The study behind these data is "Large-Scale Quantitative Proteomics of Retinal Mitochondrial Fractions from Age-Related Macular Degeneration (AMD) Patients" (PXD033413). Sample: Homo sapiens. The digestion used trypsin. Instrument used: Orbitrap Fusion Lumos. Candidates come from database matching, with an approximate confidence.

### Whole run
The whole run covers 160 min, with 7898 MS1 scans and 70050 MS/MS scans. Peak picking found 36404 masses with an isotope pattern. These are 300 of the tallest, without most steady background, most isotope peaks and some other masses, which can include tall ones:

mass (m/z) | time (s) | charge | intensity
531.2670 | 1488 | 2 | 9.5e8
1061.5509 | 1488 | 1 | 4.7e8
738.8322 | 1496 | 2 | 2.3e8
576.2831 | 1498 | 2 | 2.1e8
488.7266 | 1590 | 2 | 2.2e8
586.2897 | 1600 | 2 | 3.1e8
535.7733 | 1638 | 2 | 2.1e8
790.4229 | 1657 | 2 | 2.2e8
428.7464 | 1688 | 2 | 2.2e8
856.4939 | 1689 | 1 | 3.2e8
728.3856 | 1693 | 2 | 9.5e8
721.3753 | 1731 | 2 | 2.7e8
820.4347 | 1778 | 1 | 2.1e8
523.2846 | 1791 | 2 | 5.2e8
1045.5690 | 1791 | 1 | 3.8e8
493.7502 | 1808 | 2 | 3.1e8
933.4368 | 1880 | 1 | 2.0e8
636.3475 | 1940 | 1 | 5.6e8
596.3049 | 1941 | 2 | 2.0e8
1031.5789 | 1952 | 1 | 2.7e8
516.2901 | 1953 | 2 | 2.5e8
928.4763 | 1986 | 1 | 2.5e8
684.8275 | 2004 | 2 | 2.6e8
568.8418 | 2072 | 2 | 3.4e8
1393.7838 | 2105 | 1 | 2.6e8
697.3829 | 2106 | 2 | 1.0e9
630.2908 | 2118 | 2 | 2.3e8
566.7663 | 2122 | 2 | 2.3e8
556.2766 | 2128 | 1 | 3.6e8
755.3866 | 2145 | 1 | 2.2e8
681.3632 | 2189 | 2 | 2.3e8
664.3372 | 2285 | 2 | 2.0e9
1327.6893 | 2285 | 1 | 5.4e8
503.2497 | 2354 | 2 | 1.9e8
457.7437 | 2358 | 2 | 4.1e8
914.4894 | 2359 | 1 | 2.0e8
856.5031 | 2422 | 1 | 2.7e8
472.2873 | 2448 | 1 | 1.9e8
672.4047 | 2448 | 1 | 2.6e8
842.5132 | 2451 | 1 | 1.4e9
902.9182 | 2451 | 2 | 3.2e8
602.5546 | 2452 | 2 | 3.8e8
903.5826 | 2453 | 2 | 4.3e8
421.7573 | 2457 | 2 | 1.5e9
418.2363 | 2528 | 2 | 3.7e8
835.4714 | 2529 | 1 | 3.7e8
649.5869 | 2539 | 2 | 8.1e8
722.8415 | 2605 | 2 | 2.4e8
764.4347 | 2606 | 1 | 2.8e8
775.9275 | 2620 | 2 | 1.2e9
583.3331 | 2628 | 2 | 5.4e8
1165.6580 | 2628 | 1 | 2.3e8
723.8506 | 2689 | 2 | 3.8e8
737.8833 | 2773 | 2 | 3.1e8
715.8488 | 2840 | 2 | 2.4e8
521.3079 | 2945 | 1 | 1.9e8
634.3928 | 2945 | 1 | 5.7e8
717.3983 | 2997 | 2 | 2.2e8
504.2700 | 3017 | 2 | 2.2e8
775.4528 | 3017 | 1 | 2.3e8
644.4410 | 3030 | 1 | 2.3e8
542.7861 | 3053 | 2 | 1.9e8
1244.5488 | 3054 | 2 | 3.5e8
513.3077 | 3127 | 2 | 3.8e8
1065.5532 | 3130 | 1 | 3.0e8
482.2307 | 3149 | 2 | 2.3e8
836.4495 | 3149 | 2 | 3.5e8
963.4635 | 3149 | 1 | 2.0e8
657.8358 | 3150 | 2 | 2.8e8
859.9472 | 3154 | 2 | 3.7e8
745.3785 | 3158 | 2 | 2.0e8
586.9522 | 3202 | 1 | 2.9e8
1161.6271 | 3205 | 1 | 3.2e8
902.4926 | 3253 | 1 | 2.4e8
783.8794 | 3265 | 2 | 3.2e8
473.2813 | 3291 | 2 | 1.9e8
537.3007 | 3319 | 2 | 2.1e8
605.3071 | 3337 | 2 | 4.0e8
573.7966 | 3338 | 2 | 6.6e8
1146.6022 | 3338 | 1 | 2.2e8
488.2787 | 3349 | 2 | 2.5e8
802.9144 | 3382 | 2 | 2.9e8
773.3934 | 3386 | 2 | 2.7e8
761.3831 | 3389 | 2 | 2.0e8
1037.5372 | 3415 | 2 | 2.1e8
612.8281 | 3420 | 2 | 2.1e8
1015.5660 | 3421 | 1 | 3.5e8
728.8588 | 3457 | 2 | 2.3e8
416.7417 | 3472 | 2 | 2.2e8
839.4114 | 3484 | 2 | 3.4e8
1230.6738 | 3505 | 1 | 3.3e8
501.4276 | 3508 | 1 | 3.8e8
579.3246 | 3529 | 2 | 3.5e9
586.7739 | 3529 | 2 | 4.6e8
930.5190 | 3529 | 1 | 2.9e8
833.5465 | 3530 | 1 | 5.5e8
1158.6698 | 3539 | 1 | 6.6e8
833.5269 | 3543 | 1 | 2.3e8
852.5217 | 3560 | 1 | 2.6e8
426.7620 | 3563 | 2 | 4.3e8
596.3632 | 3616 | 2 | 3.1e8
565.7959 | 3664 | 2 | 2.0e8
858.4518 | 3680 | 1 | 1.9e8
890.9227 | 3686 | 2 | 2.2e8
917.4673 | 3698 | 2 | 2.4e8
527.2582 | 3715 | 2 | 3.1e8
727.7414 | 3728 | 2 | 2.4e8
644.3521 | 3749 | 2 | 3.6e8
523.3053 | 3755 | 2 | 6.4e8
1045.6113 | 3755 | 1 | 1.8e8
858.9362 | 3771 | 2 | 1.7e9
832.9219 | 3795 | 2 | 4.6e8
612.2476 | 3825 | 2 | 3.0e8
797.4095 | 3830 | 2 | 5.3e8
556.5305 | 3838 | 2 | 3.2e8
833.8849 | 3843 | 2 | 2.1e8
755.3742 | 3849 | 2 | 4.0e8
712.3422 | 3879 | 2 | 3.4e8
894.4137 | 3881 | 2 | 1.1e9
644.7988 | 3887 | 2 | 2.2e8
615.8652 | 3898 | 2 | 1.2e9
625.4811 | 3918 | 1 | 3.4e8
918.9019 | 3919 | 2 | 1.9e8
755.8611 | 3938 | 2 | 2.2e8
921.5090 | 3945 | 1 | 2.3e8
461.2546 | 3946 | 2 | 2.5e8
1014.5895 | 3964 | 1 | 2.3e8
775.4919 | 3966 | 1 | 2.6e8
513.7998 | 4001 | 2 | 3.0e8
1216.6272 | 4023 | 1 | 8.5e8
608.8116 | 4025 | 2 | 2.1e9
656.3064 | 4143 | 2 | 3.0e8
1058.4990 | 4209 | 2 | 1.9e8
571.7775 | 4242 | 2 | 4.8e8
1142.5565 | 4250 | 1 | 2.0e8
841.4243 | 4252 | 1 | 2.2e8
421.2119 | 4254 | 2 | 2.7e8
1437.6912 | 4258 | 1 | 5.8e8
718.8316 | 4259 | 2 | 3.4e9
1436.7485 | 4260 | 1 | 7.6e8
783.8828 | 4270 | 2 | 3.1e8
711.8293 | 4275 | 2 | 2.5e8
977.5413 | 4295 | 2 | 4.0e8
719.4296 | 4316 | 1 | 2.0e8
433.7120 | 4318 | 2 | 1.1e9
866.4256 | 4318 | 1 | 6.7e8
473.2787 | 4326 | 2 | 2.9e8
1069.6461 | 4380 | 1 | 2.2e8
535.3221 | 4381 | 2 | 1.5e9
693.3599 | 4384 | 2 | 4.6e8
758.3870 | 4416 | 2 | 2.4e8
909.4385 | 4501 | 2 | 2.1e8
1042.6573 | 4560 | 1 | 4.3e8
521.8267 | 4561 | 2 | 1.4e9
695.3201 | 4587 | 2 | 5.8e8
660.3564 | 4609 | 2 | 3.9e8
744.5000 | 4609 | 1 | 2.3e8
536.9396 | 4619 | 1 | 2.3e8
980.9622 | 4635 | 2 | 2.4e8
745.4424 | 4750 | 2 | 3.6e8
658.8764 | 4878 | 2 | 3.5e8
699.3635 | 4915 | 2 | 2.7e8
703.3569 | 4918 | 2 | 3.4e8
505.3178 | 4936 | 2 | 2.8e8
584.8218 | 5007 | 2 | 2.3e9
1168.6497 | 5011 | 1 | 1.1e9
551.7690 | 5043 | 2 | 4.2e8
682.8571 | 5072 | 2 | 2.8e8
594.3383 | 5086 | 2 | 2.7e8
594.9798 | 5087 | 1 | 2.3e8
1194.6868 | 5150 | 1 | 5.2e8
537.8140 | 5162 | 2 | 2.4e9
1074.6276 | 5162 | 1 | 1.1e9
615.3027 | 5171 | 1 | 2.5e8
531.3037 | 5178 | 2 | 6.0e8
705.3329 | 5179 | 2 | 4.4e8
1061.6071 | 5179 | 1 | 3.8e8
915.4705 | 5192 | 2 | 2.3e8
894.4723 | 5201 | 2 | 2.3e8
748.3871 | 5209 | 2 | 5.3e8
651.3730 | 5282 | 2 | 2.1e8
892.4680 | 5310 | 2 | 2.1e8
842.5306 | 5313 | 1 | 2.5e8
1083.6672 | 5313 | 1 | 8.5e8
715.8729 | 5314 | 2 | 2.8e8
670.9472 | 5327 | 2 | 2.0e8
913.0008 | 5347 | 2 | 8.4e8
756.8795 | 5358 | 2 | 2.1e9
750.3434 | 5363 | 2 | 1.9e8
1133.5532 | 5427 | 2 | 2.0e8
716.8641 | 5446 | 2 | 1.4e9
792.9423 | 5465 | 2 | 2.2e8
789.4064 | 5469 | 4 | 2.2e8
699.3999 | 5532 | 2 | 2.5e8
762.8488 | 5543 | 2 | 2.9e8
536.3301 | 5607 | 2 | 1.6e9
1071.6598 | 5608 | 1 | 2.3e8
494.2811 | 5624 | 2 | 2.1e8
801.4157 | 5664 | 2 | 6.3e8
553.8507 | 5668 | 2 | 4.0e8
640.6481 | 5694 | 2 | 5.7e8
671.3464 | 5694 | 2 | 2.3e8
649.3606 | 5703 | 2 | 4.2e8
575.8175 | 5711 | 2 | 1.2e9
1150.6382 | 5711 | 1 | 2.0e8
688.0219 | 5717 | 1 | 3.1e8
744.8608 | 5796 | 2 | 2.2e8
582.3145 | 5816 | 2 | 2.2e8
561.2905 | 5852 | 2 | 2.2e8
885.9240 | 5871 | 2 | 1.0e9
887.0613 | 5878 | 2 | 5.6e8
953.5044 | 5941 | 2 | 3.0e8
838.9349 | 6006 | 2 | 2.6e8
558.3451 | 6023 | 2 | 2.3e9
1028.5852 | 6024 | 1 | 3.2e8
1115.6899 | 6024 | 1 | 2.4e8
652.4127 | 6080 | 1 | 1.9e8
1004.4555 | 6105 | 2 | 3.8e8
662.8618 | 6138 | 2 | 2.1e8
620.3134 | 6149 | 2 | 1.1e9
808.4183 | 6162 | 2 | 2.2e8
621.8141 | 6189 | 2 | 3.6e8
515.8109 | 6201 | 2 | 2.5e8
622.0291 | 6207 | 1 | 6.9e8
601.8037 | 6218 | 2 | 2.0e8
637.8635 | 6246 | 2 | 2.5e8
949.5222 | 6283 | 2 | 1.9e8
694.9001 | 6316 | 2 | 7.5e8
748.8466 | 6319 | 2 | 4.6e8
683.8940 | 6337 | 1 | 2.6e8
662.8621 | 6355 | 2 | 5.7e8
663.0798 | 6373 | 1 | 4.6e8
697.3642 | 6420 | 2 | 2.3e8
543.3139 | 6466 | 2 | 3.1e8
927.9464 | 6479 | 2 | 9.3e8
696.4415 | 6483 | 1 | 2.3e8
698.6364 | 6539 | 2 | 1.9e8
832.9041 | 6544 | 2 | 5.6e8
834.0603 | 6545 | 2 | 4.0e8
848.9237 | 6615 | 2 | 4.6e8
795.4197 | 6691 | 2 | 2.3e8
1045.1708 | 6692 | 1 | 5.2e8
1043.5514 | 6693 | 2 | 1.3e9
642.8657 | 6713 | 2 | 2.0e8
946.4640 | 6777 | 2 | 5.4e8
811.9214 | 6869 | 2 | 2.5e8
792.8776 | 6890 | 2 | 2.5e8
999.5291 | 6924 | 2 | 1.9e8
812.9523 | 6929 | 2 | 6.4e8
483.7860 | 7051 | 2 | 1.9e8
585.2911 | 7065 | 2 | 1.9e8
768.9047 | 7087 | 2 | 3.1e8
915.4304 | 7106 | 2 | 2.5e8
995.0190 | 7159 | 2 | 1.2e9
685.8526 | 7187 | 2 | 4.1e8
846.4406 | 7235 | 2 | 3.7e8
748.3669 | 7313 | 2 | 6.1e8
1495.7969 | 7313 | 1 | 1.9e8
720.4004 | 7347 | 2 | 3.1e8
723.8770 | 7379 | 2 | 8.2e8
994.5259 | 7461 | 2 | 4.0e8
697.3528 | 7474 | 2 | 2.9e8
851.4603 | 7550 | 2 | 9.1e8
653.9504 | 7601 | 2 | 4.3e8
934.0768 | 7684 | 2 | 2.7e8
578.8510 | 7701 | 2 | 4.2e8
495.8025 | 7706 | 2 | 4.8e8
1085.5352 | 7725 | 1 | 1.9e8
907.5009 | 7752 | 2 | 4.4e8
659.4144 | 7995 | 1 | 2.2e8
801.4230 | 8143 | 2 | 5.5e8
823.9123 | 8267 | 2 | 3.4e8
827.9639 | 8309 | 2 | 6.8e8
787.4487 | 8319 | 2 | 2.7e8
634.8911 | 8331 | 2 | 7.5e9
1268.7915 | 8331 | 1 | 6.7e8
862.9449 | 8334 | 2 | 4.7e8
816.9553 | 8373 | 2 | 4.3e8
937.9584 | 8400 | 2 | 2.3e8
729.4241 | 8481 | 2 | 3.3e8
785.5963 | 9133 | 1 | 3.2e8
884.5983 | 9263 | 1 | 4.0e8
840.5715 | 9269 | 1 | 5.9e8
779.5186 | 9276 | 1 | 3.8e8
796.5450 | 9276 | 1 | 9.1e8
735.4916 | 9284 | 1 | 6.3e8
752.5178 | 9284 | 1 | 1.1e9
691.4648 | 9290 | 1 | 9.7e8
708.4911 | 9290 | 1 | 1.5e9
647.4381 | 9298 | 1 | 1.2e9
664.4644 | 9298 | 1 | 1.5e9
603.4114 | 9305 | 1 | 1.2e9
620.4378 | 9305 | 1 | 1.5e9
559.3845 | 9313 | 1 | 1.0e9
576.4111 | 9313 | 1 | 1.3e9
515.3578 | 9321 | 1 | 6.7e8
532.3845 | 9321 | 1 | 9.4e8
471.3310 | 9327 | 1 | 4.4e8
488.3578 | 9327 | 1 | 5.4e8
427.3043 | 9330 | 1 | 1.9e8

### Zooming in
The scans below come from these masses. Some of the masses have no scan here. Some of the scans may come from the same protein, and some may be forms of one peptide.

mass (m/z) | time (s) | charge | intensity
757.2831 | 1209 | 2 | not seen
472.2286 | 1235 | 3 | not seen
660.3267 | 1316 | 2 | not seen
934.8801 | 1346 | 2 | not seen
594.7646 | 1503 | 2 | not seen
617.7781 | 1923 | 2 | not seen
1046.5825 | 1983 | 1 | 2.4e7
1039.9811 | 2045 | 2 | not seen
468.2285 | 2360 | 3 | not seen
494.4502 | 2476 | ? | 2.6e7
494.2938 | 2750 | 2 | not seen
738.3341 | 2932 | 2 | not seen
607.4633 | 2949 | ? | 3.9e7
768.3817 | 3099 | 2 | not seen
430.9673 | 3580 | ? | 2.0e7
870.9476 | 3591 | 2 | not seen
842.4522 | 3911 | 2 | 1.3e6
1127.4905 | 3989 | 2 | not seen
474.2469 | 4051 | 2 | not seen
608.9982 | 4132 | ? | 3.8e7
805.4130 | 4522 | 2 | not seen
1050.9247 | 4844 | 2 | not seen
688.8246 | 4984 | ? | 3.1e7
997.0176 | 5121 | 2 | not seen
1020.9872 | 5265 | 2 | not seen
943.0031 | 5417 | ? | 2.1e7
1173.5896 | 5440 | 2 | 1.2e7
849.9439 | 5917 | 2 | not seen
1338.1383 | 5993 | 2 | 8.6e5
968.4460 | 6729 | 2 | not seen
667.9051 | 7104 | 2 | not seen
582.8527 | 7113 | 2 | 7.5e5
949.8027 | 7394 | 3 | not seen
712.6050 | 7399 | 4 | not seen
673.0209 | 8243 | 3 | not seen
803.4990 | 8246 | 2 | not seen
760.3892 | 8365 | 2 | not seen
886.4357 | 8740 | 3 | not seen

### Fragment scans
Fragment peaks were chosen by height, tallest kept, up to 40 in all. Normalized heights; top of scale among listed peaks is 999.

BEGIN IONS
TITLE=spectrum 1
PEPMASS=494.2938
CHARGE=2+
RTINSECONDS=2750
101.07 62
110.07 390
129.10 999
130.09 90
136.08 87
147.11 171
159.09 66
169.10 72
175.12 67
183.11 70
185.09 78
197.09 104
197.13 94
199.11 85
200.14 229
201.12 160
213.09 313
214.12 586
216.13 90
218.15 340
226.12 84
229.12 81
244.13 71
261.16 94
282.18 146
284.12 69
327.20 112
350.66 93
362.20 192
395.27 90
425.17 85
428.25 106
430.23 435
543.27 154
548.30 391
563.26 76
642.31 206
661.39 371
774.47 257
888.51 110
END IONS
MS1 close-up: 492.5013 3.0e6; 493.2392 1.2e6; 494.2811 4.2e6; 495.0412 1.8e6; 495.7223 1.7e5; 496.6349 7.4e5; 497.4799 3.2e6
Top candidate: VNIISVTNK - secure, 99%
Protein: Eukaryotic translation initiation factor 2A (EIF2A, Q9BY44)
Labelled peaks: 129.10 y_1-H2O, 214.12 b_2, 548.30 y_5, 661.39 y_6, 774.47 y_7, 362.20 y_3, 147.11 y_1, 327.20 b_3, 888.51 y_8, 428.25 NIIS internal, 197.09 b_2-NH3, 261.16 y_2, 130.09 y_1-NH3, 244.13 y_2-NH3

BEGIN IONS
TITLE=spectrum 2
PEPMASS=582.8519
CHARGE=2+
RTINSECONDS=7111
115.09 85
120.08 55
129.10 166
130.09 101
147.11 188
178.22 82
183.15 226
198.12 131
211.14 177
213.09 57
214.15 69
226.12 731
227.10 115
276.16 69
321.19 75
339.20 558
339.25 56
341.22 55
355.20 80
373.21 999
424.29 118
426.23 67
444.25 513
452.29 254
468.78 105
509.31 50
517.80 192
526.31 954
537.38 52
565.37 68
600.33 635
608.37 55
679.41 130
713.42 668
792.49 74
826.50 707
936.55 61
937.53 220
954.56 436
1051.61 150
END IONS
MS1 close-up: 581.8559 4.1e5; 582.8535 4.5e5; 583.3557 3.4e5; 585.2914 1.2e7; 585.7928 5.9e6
Top candidate: IPQLIGVAPEK - uncertain, 50% or LPQLLGVAPEK - uncertain, 50%
I/L variants: identical fragment masses.
Protein: Electrogenic aspartate/glutamate antiporter SLC25A13, mitochondrial (SLC25A13, Q9UJS0) (or a close relative)
Labelled peaks under the best match: 373.21 y_3, 526.31 y_10²⁺, 226.12 PQ internal, 826.50 y_8, 713.42 y_7, 600.33 y_6, 339.20 b_3, 444.25 y_4, 954.56 y_9, 452.29 b_4, 183.15 a_2, 937.53 y_9-NH3, 517.80 y_10-NH3²⁺, 147.11 y_1, 211.14 b_2, 129.10 y_1-H2O, 1051.61 y_10, 198.12 PQ-CO internal, 424.29 a_4, 227.10 PE internal, 468.78 y_9-H2O²⁺, 130.09 y_1-NH3, 355.20 y_3-H2O, 321.19 b_3-H2O, 792.49 b_8, 276.16 y_2, 565.37 b_5, 426.23 y_4-H2O, 936.55 y_9-H2O, 341.22 IGVA internal, 608.37 PQLIGV internal, 537.38 a_5, 509.31 PQLIG internal

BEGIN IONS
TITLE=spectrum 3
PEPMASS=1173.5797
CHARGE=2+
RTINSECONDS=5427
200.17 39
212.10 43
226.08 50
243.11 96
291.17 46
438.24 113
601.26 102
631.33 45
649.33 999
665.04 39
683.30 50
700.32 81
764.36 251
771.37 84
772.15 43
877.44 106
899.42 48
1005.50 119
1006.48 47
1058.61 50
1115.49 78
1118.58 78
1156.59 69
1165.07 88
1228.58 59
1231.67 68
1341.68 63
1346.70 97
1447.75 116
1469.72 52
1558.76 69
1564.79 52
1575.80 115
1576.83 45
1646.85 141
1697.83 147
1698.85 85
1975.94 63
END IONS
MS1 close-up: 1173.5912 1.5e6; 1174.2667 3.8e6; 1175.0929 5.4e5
Top candidate: NQKDDVAQTDLLQIDPNFGSK - secure, 99%
Protein: Amino acid transporter heavy chain SLC3A2 (SLC3A2, P08195)
Labelled peaks: 649.33 y_6, 764.36 y_7, 1697.83 b_15, 1646.85 y_15, 1005.50 y_9, 1447.75 y_13, 1575.80 y_14, 438.24 y_4, 877.44 y_8, 601.26 b_5, 1346.70 y_12, 243.11 b_2, 1165.07 precursor-NH3²⁺, 771.37 b_7, 700.32 b_6, 1115.49 b_10, 1118.58 y_10, 1558.76 y_14-NH3, 1231.67 y_11, 1975.94 y_18, 1341.68 b_12, 1228.58 b_11, 1469.72 b_13, 1564.79 b_14-H2O, 683.30 b_6-NH3, 226.08 b_2-NH3, 899.42 b_8, 291.17 y_3, 631.33 y_6-H2O, 212.10 PN internal

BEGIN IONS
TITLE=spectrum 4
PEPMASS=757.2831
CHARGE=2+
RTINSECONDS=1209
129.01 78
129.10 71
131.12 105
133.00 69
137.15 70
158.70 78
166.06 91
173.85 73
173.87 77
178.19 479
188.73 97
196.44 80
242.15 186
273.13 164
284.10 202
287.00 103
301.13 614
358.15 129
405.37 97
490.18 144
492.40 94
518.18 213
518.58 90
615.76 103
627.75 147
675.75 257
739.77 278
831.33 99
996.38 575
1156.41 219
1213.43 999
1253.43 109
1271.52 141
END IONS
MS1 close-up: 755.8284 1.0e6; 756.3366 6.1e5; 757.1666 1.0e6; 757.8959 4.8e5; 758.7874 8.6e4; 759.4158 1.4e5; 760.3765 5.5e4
Top candidate: YHGC[+57.0215]PSEC[+57.0215]TC[+57.0215]SR - probable, 90%
Protein: Leucine-rich repeat-containing protein 15 (LRRC15, Q8TF66)
Labelled peaks: 1213.43 y_10, 301.13 b_2, 996.38 y_8, 675.75 y_11²⁺, 1156.41 y_9, 518.18 b_4, 273.13 a_2, 490.18 y_8-NH3²⁺, 358.15 b_3

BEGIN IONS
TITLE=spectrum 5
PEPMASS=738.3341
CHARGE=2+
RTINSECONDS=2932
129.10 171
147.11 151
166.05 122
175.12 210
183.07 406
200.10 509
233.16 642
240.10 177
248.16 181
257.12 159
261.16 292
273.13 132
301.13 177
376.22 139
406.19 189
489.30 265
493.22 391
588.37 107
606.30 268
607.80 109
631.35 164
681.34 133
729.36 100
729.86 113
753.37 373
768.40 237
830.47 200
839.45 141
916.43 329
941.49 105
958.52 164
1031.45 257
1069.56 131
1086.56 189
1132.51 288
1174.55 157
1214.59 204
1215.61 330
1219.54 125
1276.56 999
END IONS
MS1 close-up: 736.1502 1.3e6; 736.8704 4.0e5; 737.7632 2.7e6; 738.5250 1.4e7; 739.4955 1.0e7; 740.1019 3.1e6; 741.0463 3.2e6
Top candidate: AQGSTDYFLSSGDK - secure, 99%
Protein: Phytanoyl-CoA dioxygenase domain-containing protein 1 (PHYHD1, Q5SRE7)
Labelled peaks: 1276.56 y_12, 233.16 FL-CO internal, 200.10 b_2, 183.07 b_2-NH3, 493.22 y_5, 753.37 y_7, 916.43 y_8, 261.16 FL internal, 1132.51 y_10, 606.30 y_6, 1031.45 y_9, 406.19 y_4, 240.10 b_3-NH3, 129.10 y_1-H2O, 257.12 b_3, 147.11 y_1, 1219.54 y_11

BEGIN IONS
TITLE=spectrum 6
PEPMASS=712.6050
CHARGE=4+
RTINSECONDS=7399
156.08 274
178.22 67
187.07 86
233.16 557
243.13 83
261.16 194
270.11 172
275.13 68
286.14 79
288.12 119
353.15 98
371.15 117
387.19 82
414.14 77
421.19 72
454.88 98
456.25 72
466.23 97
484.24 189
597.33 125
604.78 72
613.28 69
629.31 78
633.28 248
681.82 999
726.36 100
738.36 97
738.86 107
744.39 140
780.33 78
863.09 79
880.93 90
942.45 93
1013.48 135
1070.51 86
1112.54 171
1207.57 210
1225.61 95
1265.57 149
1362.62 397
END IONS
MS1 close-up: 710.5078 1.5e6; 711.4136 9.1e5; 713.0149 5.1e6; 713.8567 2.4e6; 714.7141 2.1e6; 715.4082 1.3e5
Top candidate: IFPGDTILETGEVIPPMKEFPDQHH - probable, 90%
Protein: NADH dehydrogenase [ubiquinone] 1 beta subcomplex subunit 6 (NDUFB6, O95139)
Labelled peaks: 681.82 y_11²⁺, 233.16 a_2, 1362.62 y_11, 156.08 y_1, 633.28 y_5, 261.16 b_2, 484.24 PGDTI internal, 270.11 PGD internal, 1265.57 y_10, 744.39 b_7, 597.33 PGDTIL internal, 288.12 ETG internal, 371.15 PGDT internal, 738.86 y_12²⁺ 13C, 454.88 y_11³⁺, 738.36 y_12²⁺, 880.93 y_15²⁺, 187.07 GE internal, 243.13 LE internal, 387.19 GDTI internal, 286.14 GEV internal, 863.09 y_23³⁺, 780.33 y_6, 421.19 y_3, 275.13 y_2-H2O

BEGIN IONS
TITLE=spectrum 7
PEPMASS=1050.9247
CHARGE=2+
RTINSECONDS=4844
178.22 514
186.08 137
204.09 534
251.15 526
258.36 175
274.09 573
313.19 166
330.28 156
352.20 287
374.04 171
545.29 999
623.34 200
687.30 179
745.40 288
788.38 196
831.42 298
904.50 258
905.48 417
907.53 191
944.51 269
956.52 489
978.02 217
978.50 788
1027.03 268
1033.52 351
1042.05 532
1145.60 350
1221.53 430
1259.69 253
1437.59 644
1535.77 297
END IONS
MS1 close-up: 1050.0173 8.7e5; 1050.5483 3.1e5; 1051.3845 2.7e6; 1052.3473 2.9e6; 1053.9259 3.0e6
Top candidate: unknown

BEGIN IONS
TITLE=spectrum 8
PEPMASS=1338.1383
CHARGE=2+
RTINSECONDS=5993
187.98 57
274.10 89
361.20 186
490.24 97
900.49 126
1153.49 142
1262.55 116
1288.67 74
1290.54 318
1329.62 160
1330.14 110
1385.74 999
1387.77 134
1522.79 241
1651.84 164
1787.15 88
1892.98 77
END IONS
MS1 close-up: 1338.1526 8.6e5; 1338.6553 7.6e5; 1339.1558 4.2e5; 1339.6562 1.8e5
Top candidate: unassigned

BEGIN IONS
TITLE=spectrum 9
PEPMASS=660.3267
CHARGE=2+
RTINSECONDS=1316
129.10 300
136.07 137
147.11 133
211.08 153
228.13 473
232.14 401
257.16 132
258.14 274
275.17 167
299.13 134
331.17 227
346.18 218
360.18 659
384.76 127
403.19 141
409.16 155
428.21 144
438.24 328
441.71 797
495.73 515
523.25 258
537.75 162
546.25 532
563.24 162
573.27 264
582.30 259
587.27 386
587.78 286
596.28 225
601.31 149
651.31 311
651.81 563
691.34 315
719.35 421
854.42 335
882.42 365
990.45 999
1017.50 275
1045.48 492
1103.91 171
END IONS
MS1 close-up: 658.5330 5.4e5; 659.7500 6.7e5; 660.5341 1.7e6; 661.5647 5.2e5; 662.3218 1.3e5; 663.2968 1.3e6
Top candidate: RSSPPGHYYQK - secure, 99%
Protein: OCIA domain-containing protein 1 (OCIAD1, Q9NX40)
Labelled peaks: 441.71 b_8²⁺, 360.18 b_7²⁺, 651.81 precursor-NH3²⁺, 1045.48 b_9, 719.35 b_7, 587.27 b_10²⁺, 882.42 b_8, 854.42 a_8, 438.24 y_3, 651.31 precursor-H2O²⁺, 129.10 y_1-H2O, 1017.50 a_9, 258.14 y_2-NH3, 573.27 y_10-H2O²⁺, 582.30 b_6, 523.25 b_9²⁺, 331.17 b_3, 275.17 y_2, 601.31 y_4, 136.07 Y immonium, 147.11 y_1, 257.16 y_2-H2O

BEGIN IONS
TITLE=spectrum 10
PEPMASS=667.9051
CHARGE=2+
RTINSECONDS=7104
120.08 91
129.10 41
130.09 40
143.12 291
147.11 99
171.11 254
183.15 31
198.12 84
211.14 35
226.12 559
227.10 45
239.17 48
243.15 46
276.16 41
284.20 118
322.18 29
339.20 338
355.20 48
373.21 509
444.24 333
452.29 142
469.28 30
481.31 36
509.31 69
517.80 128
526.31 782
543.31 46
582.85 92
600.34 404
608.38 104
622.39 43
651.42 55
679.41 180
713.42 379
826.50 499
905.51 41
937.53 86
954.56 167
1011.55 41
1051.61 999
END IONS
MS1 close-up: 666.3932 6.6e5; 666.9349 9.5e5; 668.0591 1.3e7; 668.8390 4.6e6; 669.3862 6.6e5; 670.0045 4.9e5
Top candidate: GLIPQLIGVAPEK - uncertain, 50% or GLLPQLLGVAPEK - uncertain, 50%
I/L variants: identical fragment masses.
Protein: Electrogenic aspartate/glutamate antiporter SLC25A13, mitochondrial (SLC25A13, Q9UJS0) (or a close relative)
Labelled peaks under the best match: 1051.61 y_10, 526.31 y_10²⁺, 226.12 PQ internal, 373.21 y_3, 826.50 y_8, 600.34 y_6, 713.42 y_7, 339.20 IPQ internal, 444.24 y_4, 143.12 a_2, 171.11 b_2, 954.56 y_9, 452.29 LIPQ internal, 517.80 y_10-NH3²⁺, 284.20 b_3, 608.38 PQLIGV internal, 147.11 y_1, 582.85 y_11²⁺, 937.53 y_9-NH3, 198.12 PQ-CO internal, 509.31 b_5, 355.20 y_3-H2O, 543.31 y_5, 227.10 PE internal, 622.39 b_6, 276.16 y_2, 129.10 y_1-H2O, 130.09 y_1-NH3, 481.31 a_5, 211.14 IP internal, 183.15 IP-CO internal

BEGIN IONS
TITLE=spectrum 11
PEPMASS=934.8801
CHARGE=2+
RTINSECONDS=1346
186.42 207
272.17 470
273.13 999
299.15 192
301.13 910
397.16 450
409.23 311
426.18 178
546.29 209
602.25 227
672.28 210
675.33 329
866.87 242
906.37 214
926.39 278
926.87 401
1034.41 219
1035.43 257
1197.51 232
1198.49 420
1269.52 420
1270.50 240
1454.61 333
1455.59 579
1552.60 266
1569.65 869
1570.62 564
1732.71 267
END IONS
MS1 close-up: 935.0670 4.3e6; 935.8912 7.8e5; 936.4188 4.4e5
Top candidate: HYNGEAYEDDEHHPR - secure, 99%
Protein: DnaJ homolog subfamily A member 1 (DNAJA1, P31689)
Labelled peaks: 273.13 a_2, 301.13 b_2, 272.17 y_2, 397.16 b_3-H2O, 1454.61 y_12, 675.33 y_5, 409.23 y_3, 926.39 precursor-NH3²⁺, 1197.51 y_9, 672.28 b_6, 546.29 y_4

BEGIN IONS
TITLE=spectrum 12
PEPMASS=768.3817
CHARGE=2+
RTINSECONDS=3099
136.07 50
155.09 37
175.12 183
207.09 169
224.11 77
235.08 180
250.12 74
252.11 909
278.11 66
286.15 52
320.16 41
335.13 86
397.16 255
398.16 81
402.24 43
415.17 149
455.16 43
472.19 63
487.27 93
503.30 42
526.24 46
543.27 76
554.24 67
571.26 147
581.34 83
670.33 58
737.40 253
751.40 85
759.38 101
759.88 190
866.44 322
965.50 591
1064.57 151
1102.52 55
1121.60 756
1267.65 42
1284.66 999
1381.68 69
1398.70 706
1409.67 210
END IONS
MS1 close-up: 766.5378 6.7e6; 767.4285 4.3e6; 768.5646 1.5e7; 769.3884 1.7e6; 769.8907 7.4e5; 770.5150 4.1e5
Top candidate: HNYGVVESFTVQR - secure, 99%
Protein: HLA class II histocompatibility antigen, DRB1 beta chain (HLA-DRB1, P01911)
Labelled peaks: 1284.66 y_11, 252.11 b_2, 1121.60 y_10, 1398.70 y_12, 965.50 y_8, 866.44 y_7, 397.16 b_3-H2O, 737.40 y_6, 175.12 y_1, 235.08 b_2-NH3, 1064.57 y_9, 415.17 b_3, 571.26 b_5, 759.38 precursor-H2O²⁺, 335.13 NYG internal, 224.11 a_2, 543.27 a_5, 250.12 NY-CO internal, 1381.68 y_12-NH3, 554.24 b_5-NH3, 278.11 NY internal, 472.19 b_4, 670.33 b_6, 286.15 y_2-NH3, 136.07 Y immonium, 455.16 b_4-NH3, 402.24 y_3, 503.30 y_4, 320.16 YGV internal

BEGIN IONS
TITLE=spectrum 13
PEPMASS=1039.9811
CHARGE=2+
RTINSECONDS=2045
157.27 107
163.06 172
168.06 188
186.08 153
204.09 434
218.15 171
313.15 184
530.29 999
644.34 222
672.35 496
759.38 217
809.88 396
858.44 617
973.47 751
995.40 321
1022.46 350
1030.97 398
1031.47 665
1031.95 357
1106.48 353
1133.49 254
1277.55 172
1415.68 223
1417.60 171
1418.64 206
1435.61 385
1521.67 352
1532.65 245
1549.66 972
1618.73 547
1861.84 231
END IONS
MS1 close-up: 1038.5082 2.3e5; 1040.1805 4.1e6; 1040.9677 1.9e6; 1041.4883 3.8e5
Top candidate: C[+57.0215]REILSVDC[+57.0215]STNNPSQAK - probable, 90%
Protein: Clusterin (CLU, P10909)
Labelled peaks: 530.29 y_5, 1549.66 b_13, 973.47 b_8, 1031.47 precursor-NH3²⁺, 858.44 b_7, 672.35 b_5, 1030.97 precursor-H2O²⁺, 1435.61 b_12, 1106.48 y_10, 1521.67 a_13, 1133.49 b_9, 1532.65 b_13-NH3, 1861.84 b_16, 644.34 y_6, 759.38 b_6, 313.15 PSQ internal, 1417.60 b_12-H2O, 218.15 y_2

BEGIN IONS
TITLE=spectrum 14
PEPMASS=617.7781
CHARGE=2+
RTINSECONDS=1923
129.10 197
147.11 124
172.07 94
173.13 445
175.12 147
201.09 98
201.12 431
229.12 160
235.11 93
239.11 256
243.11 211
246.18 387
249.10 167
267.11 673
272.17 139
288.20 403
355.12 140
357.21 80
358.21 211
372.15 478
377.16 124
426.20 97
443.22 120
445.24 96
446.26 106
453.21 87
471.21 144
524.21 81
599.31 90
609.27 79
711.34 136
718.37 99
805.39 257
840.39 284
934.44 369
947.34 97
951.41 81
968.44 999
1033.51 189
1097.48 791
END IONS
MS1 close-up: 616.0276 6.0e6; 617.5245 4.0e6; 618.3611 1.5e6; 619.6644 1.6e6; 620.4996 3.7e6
Top candidate: HEQEYME[+14.0157]VR - uncertain, 40% or HEQEYMEVR[+14.0157] - outside chance, 20%
The site of the modification is ambiguous.
Protein: Transmembrane emp24 domain-containing protein 2 (TMED2, Q15363), if the peptide is right
Labelled peaks under the best match: 968.44 y_7, 1097.48 y_8, 267.11 b_2, 840.39 y_6, 239.11 a_2, 249.10 b_2-H2O, 175.12 y_1, 711.34 y_5, 377.16 b_3-H2O, 951.41 y_7-NH3, 524.21 b_4, 609.27 precursor-NH3²⁺

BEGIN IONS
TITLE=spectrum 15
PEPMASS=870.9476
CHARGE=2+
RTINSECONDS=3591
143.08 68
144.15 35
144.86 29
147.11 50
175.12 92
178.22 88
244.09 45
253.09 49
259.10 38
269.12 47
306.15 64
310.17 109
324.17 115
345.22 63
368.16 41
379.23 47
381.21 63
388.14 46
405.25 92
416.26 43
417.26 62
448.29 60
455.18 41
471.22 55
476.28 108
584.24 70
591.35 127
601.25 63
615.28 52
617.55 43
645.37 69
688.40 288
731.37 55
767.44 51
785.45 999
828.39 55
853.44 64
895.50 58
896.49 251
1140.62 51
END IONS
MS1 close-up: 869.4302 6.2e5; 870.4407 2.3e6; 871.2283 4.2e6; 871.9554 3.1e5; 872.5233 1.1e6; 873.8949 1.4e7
Top candidate: AAASGNENIQPPPLAYK - secure, 99%
Protein: Rab3 GTPase-activating protein non-catalytic subunit (RAB3GAP2, Q9H2M9)
Labelled peaks: 785.45 y_7, 688.40 y_6, 896.49 y_8-NH3, 591.35 y_5, 310.17 y_2, 476.28 y_4-H2O, 405.25 PPPL internal, 143.08 b_2, 601.25 b_7, 381.21 y_3, 471.22 NENI internal, 147.11 y_1, 379.23 PPLA internal, 388.14 SGNE internal, 244.09 NE internal, 455.18 b_6-NH3, 259.10 SGN internal

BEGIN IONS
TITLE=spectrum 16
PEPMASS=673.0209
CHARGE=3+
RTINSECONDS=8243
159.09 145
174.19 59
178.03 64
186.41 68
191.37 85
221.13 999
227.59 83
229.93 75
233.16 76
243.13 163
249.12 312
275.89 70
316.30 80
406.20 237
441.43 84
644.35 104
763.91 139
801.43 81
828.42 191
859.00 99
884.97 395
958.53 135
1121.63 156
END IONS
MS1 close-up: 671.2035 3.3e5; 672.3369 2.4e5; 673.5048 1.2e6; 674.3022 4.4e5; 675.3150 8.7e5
Top candidate: TFLEYLEYEKDVLNIK - probable, 90%
Protein: Rab3 GTPase-activating protein non-catalytic subunit (RAB3GAP2, Q9H2M9)
Labelled peaks: 221.13 a_2, 884.97 y_14²⁺, 249.12 b_2, 406.20 LEY internal, 828.42 y_13²⁺, 243.13 LE internal, 763.91 y_12²⁺

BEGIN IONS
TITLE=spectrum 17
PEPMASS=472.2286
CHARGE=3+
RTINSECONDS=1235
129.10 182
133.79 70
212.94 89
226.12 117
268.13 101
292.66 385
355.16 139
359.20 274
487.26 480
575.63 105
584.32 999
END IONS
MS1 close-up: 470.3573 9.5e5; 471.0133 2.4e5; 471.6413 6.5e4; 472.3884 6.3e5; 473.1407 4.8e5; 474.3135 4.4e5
Top candidate: C[+57.0215]TKPQESPGAPSR - probable, 90%
Protein: Protein FAM162A (FAM162A, Q96A26)
Labelled peaks: 584.32 y_6, 487.26 y_5, 292.66 y_6²⁺, 359.20 y_3, 355.16 PQE internal, 226.12 PQ internal

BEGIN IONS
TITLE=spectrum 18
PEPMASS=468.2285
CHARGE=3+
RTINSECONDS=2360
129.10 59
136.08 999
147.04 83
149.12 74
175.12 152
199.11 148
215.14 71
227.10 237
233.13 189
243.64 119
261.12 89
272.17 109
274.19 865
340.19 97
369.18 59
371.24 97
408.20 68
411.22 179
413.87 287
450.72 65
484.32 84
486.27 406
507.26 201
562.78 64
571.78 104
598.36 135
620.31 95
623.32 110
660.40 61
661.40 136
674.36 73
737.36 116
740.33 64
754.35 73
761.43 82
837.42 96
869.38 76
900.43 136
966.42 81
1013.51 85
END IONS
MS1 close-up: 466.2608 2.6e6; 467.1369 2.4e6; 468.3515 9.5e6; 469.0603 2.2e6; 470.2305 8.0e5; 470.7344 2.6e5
Top candidate: YPELYNHPDVR - secure, 99%
Protein: Serine/threonine-protein kinase Sgk3 (SGK3, Q96BR1)
Labelled peaks: 136.08 Y immonium, 274.19 y_2, 486.27 y_4, 413.87 y_10³⁺, 227.10 PE internal, 507.26 y_8²⁺, 233.13 a_2, 175.12 y_1, 199.11 PE-CO internal, 900.43 y_7, 243.64 y_4²⁺, 737.36 y_6, 623.32 y_5, 571.78 y_9²⁺, 340.19 PEL internal, 620.31 y_10²⁺, 261.12 b_2, 1013.51 y_8, 754.35 PELYNH internal, 450.72 y_7²⁺, 562.78 y_9-H2O²⁺, 369.18 y_6²⁺

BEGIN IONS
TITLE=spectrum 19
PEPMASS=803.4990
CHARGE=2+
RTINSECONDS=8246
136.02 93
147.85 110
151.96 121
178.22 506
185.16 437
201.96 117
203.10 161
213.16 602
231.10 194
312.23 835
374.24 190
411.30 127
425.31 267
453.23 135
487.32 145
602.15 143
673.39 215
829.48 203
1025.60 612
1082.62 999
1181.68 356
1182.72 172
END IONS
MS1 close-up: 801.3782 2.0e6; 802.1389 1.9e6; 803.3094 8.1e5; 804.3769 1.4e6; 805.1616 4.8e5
Top candidate: LVVLVGPVGVGLNELK - probable, 90%
Protein: MAGUK p55 subfamily member 7 (MPP7, Q5T2T1)
Labelled peaks: 1082.62 y_11, 312.23 b_3, 1025.60 y_10, 213.16 b_2, 185.16 a_2, 1181.68 y_12, 425.31 b_4, 673.39 y_6, 829.48 y_8, 411.30 VVLV internal

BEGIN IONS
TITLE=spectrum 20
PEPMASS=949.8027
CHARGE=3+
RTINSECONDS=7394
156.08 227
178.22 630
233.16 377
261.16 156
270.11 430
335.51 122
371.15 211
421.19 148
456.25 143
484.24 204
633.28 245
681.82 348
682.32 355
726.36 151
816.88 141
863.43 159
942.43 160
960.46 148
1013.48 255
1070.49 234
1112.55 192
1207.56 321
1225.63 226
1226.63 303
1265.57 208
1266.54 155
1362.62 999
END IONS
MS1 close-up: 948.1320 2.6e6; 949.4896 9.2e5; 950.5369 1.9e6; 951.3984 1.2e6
The same neutral mass as scan 6, in a different charge state and at about the same time. Recurring here: scan 6's b_2, y_1, y_3, y_5, y_10, y_11 and y_11²⁺.
Top candidate: IFPGDTILETGEVIPPMKEFPDQHH - probable, 90%
Protein: NADH dehydrogenase [ubiquinone] 1 beta subcomplex subunit 6 (NDUFB6, O95139)
Labelled peaks: 1362.62 y_11, 270.11 PGD internal, 233.16 a_2, 681.82 y_11²⁺, 633.28 y_5, 156.08 y_1, 371.15 PGDT internal, 1265.57 y_10, 484.24 PGDTI internal, 261.16 b_2, 421.19 y_3

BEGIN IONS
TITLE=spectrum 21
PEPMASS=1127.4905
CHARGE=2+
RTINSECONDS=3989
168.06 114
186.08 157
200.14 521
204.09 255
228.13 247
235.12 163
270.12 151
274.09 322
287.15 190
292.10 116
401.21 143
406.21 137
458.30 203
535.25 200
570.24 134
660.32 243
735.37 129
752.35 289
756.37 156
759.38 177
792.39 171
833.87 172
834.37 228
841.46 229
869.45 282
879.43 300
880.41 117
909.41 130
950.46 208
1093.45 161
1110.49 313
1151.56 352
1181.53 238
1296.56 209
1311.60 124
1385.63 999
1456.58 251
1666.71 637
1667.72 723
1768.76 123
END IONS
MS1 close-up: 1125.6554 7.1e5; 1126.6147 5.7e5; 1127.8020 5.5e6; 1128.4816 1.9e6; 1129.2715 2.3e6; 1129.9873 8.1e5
Top candidate: NIDGSTPLC[+57.0215]DAC[+57.0215]ASGSIEC[+57.0215]VK - secure, 99%
Protein: Ankyrin repeat and SOCS box protein 13 (ASB13, Q8WXK3)
Labelled peaks: 1667.72 y_15 13C, 1666.71 y_15, 200.14 a_2, 1110.49 y_10, 879.43 y_8, 1456.58 y_13, 228.13 b_2, 1181.53 y_11, 834.37 y_15²⁺ 13C, 1296.56 y_12, 950.46 y_9, 535.25 y_4, 833.87 y_15²⁺, 792.39 y_7, 406.21 y_3, 735.37 y_6

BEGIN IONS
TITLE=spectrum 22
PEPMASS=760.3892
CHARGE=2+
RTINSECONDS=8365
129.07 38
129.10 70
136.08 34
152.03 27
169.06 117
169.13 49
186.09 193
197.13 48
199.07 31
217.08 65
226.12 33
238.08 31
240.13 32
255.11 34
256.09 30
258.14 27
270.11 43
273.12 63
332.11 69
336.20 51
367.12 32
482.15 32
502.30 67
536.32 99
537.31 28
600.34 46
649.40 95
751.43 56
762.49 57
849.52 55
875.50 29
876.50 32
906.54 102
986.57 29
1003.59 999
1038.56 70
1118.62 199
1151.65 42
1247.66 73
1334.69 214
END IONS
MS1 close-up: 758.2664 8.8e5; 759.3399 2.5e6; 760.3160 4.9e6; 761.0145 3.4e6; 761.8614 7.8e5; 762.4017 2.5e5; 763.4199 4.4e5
Top candidate: GQSEDPGSLLSLFR[+14.0157] - probable, 90%
Protein: Amino acid transporter heavy chain SLC3A2 (SLC3A2, P08195)
Labelled peaks: 1003.59 y_9, 1334.69 y_12, 1118.62 y_10, 186.09 b_2, 169.06 b_2-NH3, 906.54 y_8, 536.32 y_4, 649.40 y_5, 1247.66 y_11, 332.11 SED internal, 502.30 y_9²⁺, 217.08 SE internal, 273.12 b_3, 762.49 y_6, 849.52 y_7, 336.20 y_2, 270.11 DPG internal, 255.11 b_3-H2O, 240.13 GSL-H2O internal, 199.07 SE-H2O internal, 256.09 b_3-NH3, 986.57 y_9-NH3, 258.14 GSL internal

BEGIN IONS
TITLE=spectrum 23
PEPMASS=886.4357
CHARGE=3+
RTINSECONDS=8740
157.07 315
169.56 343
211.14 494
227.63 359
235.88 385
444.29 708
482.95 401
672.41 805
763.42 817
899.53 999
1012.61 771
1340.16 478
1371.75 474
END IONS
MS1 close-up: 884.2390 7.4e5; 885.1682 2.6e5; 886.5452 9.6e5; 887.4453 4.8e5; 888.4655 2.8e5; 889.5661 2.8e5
Top candidate: EEGSEQAPLMSEDELINIIDGVLR - uncertain, 60%
Protein: Multiple coagulation factor deficiency protein 2 (MCFD2, Q8NI22), if the peptide is right
Labelled peaks: 899.53 y_8, 672.41 y_6, 1012.61 y_9, 444.29 y_4, 211.14 PL internal

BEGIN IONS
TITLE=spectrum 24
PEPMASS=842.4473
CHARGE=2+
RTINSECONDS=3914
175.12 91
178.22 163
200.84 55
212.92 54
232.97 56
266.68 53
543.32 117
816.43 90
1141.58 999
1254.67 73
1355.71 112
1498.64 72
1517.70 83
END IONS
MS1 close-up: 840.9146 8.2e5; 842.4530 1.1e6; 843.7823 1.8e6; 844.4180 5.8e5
Top candidate: KAETLPEVEAELAQR - probable, 90%
Protein: Liprin-alpha-1 (PPFIA1, Q13136) (or a close relative)
Labelled peaks: 1141.58 y_10, 543.32 b_5, 1355.71 y_12, 175.12 y_1, 816.43 y_7, 1254.67 y_11

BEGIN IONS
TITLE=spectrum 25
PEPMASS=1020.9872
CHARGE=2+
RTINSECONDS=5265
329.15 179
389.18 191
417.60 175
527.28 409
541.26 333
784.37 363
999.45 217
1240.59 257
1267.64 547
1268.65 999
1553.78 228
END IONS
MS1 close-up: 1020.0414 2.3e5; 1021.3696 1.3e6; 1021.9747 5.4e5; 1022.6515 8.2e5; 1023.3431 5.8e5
Top candidate: QEAMIDIIQTNPC[+57.0215]PEGPK - probable, 90%
Protein: FYN-binding protein 2 (FYB2, Q5VWT5)
Labelled peaks: 527.28 y_5, 784.37 y_7, 1240.59 y_11, 999.45 y_9, 329.15 b_3

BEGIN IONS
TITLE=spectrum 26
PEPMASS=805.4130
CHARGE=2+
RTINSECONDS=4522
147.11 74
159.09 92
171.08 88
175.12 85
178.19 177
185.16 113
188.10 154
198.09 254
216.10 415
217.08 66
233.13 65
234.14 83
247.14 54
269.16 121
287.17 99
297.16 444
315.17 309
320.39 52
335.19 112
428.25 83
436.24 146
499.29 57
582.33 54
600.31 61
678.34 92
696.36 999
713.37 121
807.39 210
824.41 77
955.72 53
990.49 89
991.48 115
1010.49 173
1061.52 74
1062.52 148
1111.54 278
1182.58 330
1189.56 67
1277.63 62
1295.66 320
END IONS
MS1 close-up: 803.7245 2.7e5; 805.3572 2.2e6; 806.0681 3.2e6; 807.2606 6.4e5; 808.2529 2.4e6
Top candidate: NTVLATWQPYTTSK - secure, 99%
Protein: Eukaryotic translation initiation factor 2A (EIF2A, Q9BY44)
Labelled peaks: 696.36 y_6, 297.16 b_3-H2O, 216.10 b_2, 1182.58 y_10, 1295.66 y_11, 315.17 b_3, 1111.54 y_9, 198.09 b_2-H2O, 807.39 y_7-NH3, 1010.49 y_8, 188.10 a_2, 436.24 y_4, 335.19 y_3, 287.17 a_3, 159.09 W immonium, 678.34 y_6-H2O, 428.25 b_4, 234.14 y_2, 824.41 y_7, 147.11 y_1, 499.29 b_5, 582.33 b_6-H2O

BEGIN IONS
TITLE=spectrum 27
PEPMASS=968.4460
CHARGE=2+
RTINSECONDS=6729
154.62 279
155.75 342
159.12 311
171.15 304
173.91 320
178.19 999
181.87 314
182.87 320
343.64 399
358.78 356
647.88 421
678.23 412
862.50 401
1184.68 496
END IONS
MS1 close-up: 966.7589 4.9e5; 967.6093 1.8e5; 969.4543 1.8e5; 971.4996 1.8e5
Top candidate: GDEASEEGQNGSSPKSKTK - uncertain, 50%
Protein: Alpha-adducin (ADD1, P35611), if the peptide is right
Labelled peaks: 862.50 y_8

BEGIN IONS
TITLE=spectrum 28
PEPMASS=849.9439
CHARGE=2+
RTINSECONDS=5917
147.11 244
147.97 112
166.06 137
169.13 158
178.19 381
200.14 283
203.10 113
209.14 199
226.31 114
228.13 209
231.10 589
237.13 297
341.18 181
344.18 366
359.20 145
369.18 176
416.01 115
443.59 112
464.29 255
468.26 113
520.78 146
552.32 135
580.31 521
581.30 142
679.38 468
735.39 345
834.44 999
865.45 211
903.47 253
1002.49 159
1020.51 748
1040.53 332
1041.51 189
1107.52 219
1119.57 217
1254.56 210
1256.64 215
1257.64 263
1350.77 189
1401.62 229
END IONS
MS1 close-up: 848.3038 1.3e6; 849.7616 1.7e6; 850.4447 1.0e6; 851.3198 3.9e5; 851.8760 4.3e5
Top candidate: TEIVHVWPGTDGFLK - secure, 99%
Protein: Zinc finger FYVE domain-containing protein 1 (ZFYVE1, Q9HBF4)
Labelled peaks: 834.44 y_8, 1020.51 y_9, 231.10 b_2, 580.31 b_5, 679.38 b_6, 344.18 b_3, 237.13 VH internal, 1257.64 y_11 13C, 464.29 y_4, 147.11 y_1, 1119.57 y_10, 1256.64 y_11, 865.45 b_7, 209.14 VH-CO internal, 1002.49 y_9-H2O, 552.32 a_5, 203.10 a_2

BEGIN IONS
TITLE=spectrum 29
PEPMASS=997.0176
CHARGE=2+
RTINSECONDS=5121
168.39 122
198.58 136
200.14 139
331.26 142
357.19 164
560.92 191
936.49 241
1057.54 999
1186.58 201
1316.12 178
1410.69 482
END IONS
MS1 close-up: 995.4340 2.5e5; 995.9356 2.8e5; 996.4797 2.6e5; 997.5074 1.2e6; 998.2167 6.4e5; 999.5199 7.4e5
Top candidate: AVWLISHEPGTPLC[+57.0215]GTVR - uncertain, 60%
Protein: AP-5 complex subunit mu-1 (AP5M1, Q9H0R1), if the peptide is right
Labelled peaks: 1057.54 y_10, 1410.69 y_13, 936.49 b_8, 1186.58 y_11, 357.19 b_3

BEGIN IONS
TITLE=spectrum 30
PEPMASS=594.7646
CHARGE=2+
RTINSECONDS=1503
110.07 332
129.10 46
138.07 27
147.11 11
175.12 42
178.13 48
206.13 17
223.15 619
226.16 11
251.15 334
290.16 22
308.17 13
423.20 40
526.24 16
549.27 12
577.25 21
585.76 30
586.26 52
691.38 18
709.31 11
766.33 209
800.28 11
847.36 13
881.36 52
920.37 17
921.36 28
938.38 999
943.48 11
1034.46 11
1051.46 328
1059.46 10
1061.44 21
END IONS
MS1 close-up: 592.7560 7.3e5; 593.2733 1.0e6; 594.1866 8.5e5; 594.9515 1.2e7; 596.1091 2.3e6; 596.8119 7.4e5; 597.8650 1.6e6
Top candidate: HIGDGC[+57.0215]C[+57.0215]LTR - secure, 99%
Protein: Thiol S-methyltransferase TMT1B (TMT1B, Q6UX53)
Labelled peaks: 938.38 y_8, 223.15 a_2, 251.15 b_2, 110.07 H immonium, 1051.46 y_9, 766.33 y_6, 881.36 y_7, 175.12 y_1, 423.20 b_4, 585.76 precursor-H2O²⁺, 921.36 y_8-NH3, 290.16 b_3-H2O, 920.37 y_8-H2O, 526.24 y_9²⁺, 308.17 b_3, 549.27 y_4, 800.28 b_7, 709.31 y_5

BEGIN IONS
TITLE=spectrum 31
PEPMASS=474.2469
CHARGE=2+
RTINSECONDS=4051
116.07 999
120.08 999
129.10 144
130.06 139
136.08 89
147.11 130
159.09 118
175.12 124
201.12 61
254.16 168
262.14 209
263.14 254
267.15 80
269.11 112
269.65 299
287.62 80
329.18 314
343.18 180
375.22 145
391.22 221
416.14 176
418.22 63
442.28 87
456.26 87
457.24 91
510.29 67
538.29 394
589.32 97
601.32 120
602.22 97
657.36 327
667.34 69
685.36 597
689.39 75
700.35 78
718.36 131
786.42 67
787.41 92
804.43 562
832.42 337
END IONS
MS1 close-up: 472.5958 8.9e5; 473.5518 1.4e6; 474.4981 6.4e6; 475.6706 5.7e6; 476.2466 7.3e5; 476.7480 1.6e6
Top candidate: RPHFFFP - probable, 95%
Protein: Clusterin (CLU, P10909)
Labelled peaks: 116.07 y_1, 120.08 F immonium, 685.36 b_5, 804.43 a_6, 538.29 b_4, 832.42 b_6, 657.36 a_5, 269.65 b_4²⁺, 263.14 y_2, 391.22 b_3, 343.18 b_5²⁺, 254.16 b_2, 667.34 b_5-H2O, 510.29 a_4

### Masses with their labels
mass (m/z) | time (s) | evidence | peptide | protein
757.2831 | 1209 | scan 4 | YHGC[+57.0215]PSEC[+57.0215]TC[+57.0215]SR | LRRC15
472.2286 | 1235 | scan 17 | C[+57.0215]TKPQESPGAPSR | FAM162A
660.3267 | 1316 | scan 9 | RSSPPGHYYQK | OCIAD1
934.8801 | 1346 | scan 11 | HYNGEAYEDDEHHPR | DNAJA1
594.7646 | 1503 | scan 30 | HIGDGC[+57.0215]C[+57.0215]LTR | TMT1B
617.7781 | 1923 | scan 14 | HEQEYME[+14.0157]VR (only a guess) | TMED2, if the peptide is right
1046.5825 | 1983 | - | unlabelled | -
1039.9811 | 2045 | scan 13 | C[+57.0215]REILSVDC[+57.0215]STNNPSQAK | CLU
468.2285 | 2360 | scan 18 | YPELYNHPDVR | SGK3
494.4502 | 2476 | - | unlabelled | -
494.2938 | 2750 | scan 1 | VNIISVTNK | EIF2A
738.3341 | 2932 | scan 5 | AQGSTDYFLSSGDK | PHYHD1
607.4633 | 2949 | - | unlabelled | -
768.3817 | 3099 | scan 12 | HNYGVVESFTVQR | HLA-DRB1
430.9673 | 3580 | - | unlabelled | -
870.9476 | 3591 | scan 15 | AAASGNENIQPPPLAYK | RAB3GAP2
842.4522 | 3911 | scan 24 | KAETLPEVEAELAQR | PPFIA1 (or a close relative)
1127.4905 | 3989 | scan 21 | NIDGSTPLC[+57.0215]DAC[+57.0215]ASGSIEC[+57.0215]VK | ASB13
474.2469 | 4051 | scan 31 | RPHFFFP | CLU
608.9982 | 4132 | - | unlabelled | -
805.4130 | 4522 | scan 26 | NTVLATWQPYTTSK | EIF2A
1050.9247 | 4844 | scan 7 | unlabelled | -
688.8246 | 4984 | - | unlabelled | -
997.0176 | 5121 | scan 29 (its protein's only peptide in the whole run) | AVWLISHEPGTPLC[+57.0215]GTVR (uncertain) | AP5M1, if the peptide is right (rests on one peptide)
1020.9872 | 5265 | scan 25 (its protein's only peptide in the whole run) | QEAMIDIIQTNPC[+57.0215]PEGPK | FYB2 (rests on one peptide)
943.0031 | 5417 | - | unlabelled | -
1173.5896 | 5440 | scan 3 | NQKDDVAQTDLLQIDPNFGSK | SLC3A2
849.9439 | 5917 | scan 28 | TEIVHVWPGTDGFLK | ZFYVE1
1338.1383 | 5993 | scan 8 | unlabelled | -
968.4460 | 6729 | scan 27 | GDEASEEGQNGSSPKSKTK (uncertain) | ADD1, if the peptide is right
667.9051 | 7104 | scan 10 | GLIPQLIGVAPEK (I or L uncertain) | SLC25A13 (or a close relative)
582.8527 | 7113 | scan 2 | IPQLIGVAPEK (I or L uncertain) | SLC25A13 (or a close relative)
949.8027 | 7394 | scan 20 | IFPGDTILETGEVIPPMKEFPDQHH | NDUFB6
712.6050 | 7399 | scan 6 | IFPGDTILETGEVIPPMKEFPDQHH | NDUFB6
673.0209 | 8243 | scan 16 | TFLEYLEYEKDVLNIK | RAB3GAP2
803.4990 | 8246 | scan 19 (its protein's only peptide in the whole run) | LVVLVGPVGVGLNELK | MPP7 (rests on one peptide)
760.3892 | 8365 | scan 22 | GQSEDPGSLLSLFR[+14.0157] | SLC3A2
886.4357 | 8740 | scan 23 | EEGSEQAPLMSEDELINIIDGVLR (uncertain) | MCFD2, if the peptide is right

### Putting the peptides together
- Scans 1 and 26: 2 peptides of Eukaryotic translation initiation factor 2A (EIF2A, Q9BY44). These scans cover residues 59-67 and 87-100 of its 585 residues.
- Scans 2 and 10: 2 peptides of Electrogenic aspartate/glutamate antiporter SLC25A13, mitochondrial (SLC25A13, Q9UJS0). These scans cover residues 393-405 of its 675 residues. Each could also come from a close relative.
- Scans 3 and 22: 2 peptides of Amino acid transporter heavy chain SLC3A2 (SLC3A2, P08195). These scans cover residues 267-287 and 511-524 of its 630 residues.
- Scans 13 and 31: 2 peptides of Clusterin (CLU, P10909). These scans cover residues 215-221 and 305-322 of its 449 residues.
- Scans 15 and 16: 2 peptides of Rab3 GTPase-activating protein non-catalytic subunit (RAB3GAP2, Q9H2M9). These scans cover residues 238-254 and 712-727 of its 1393 residues.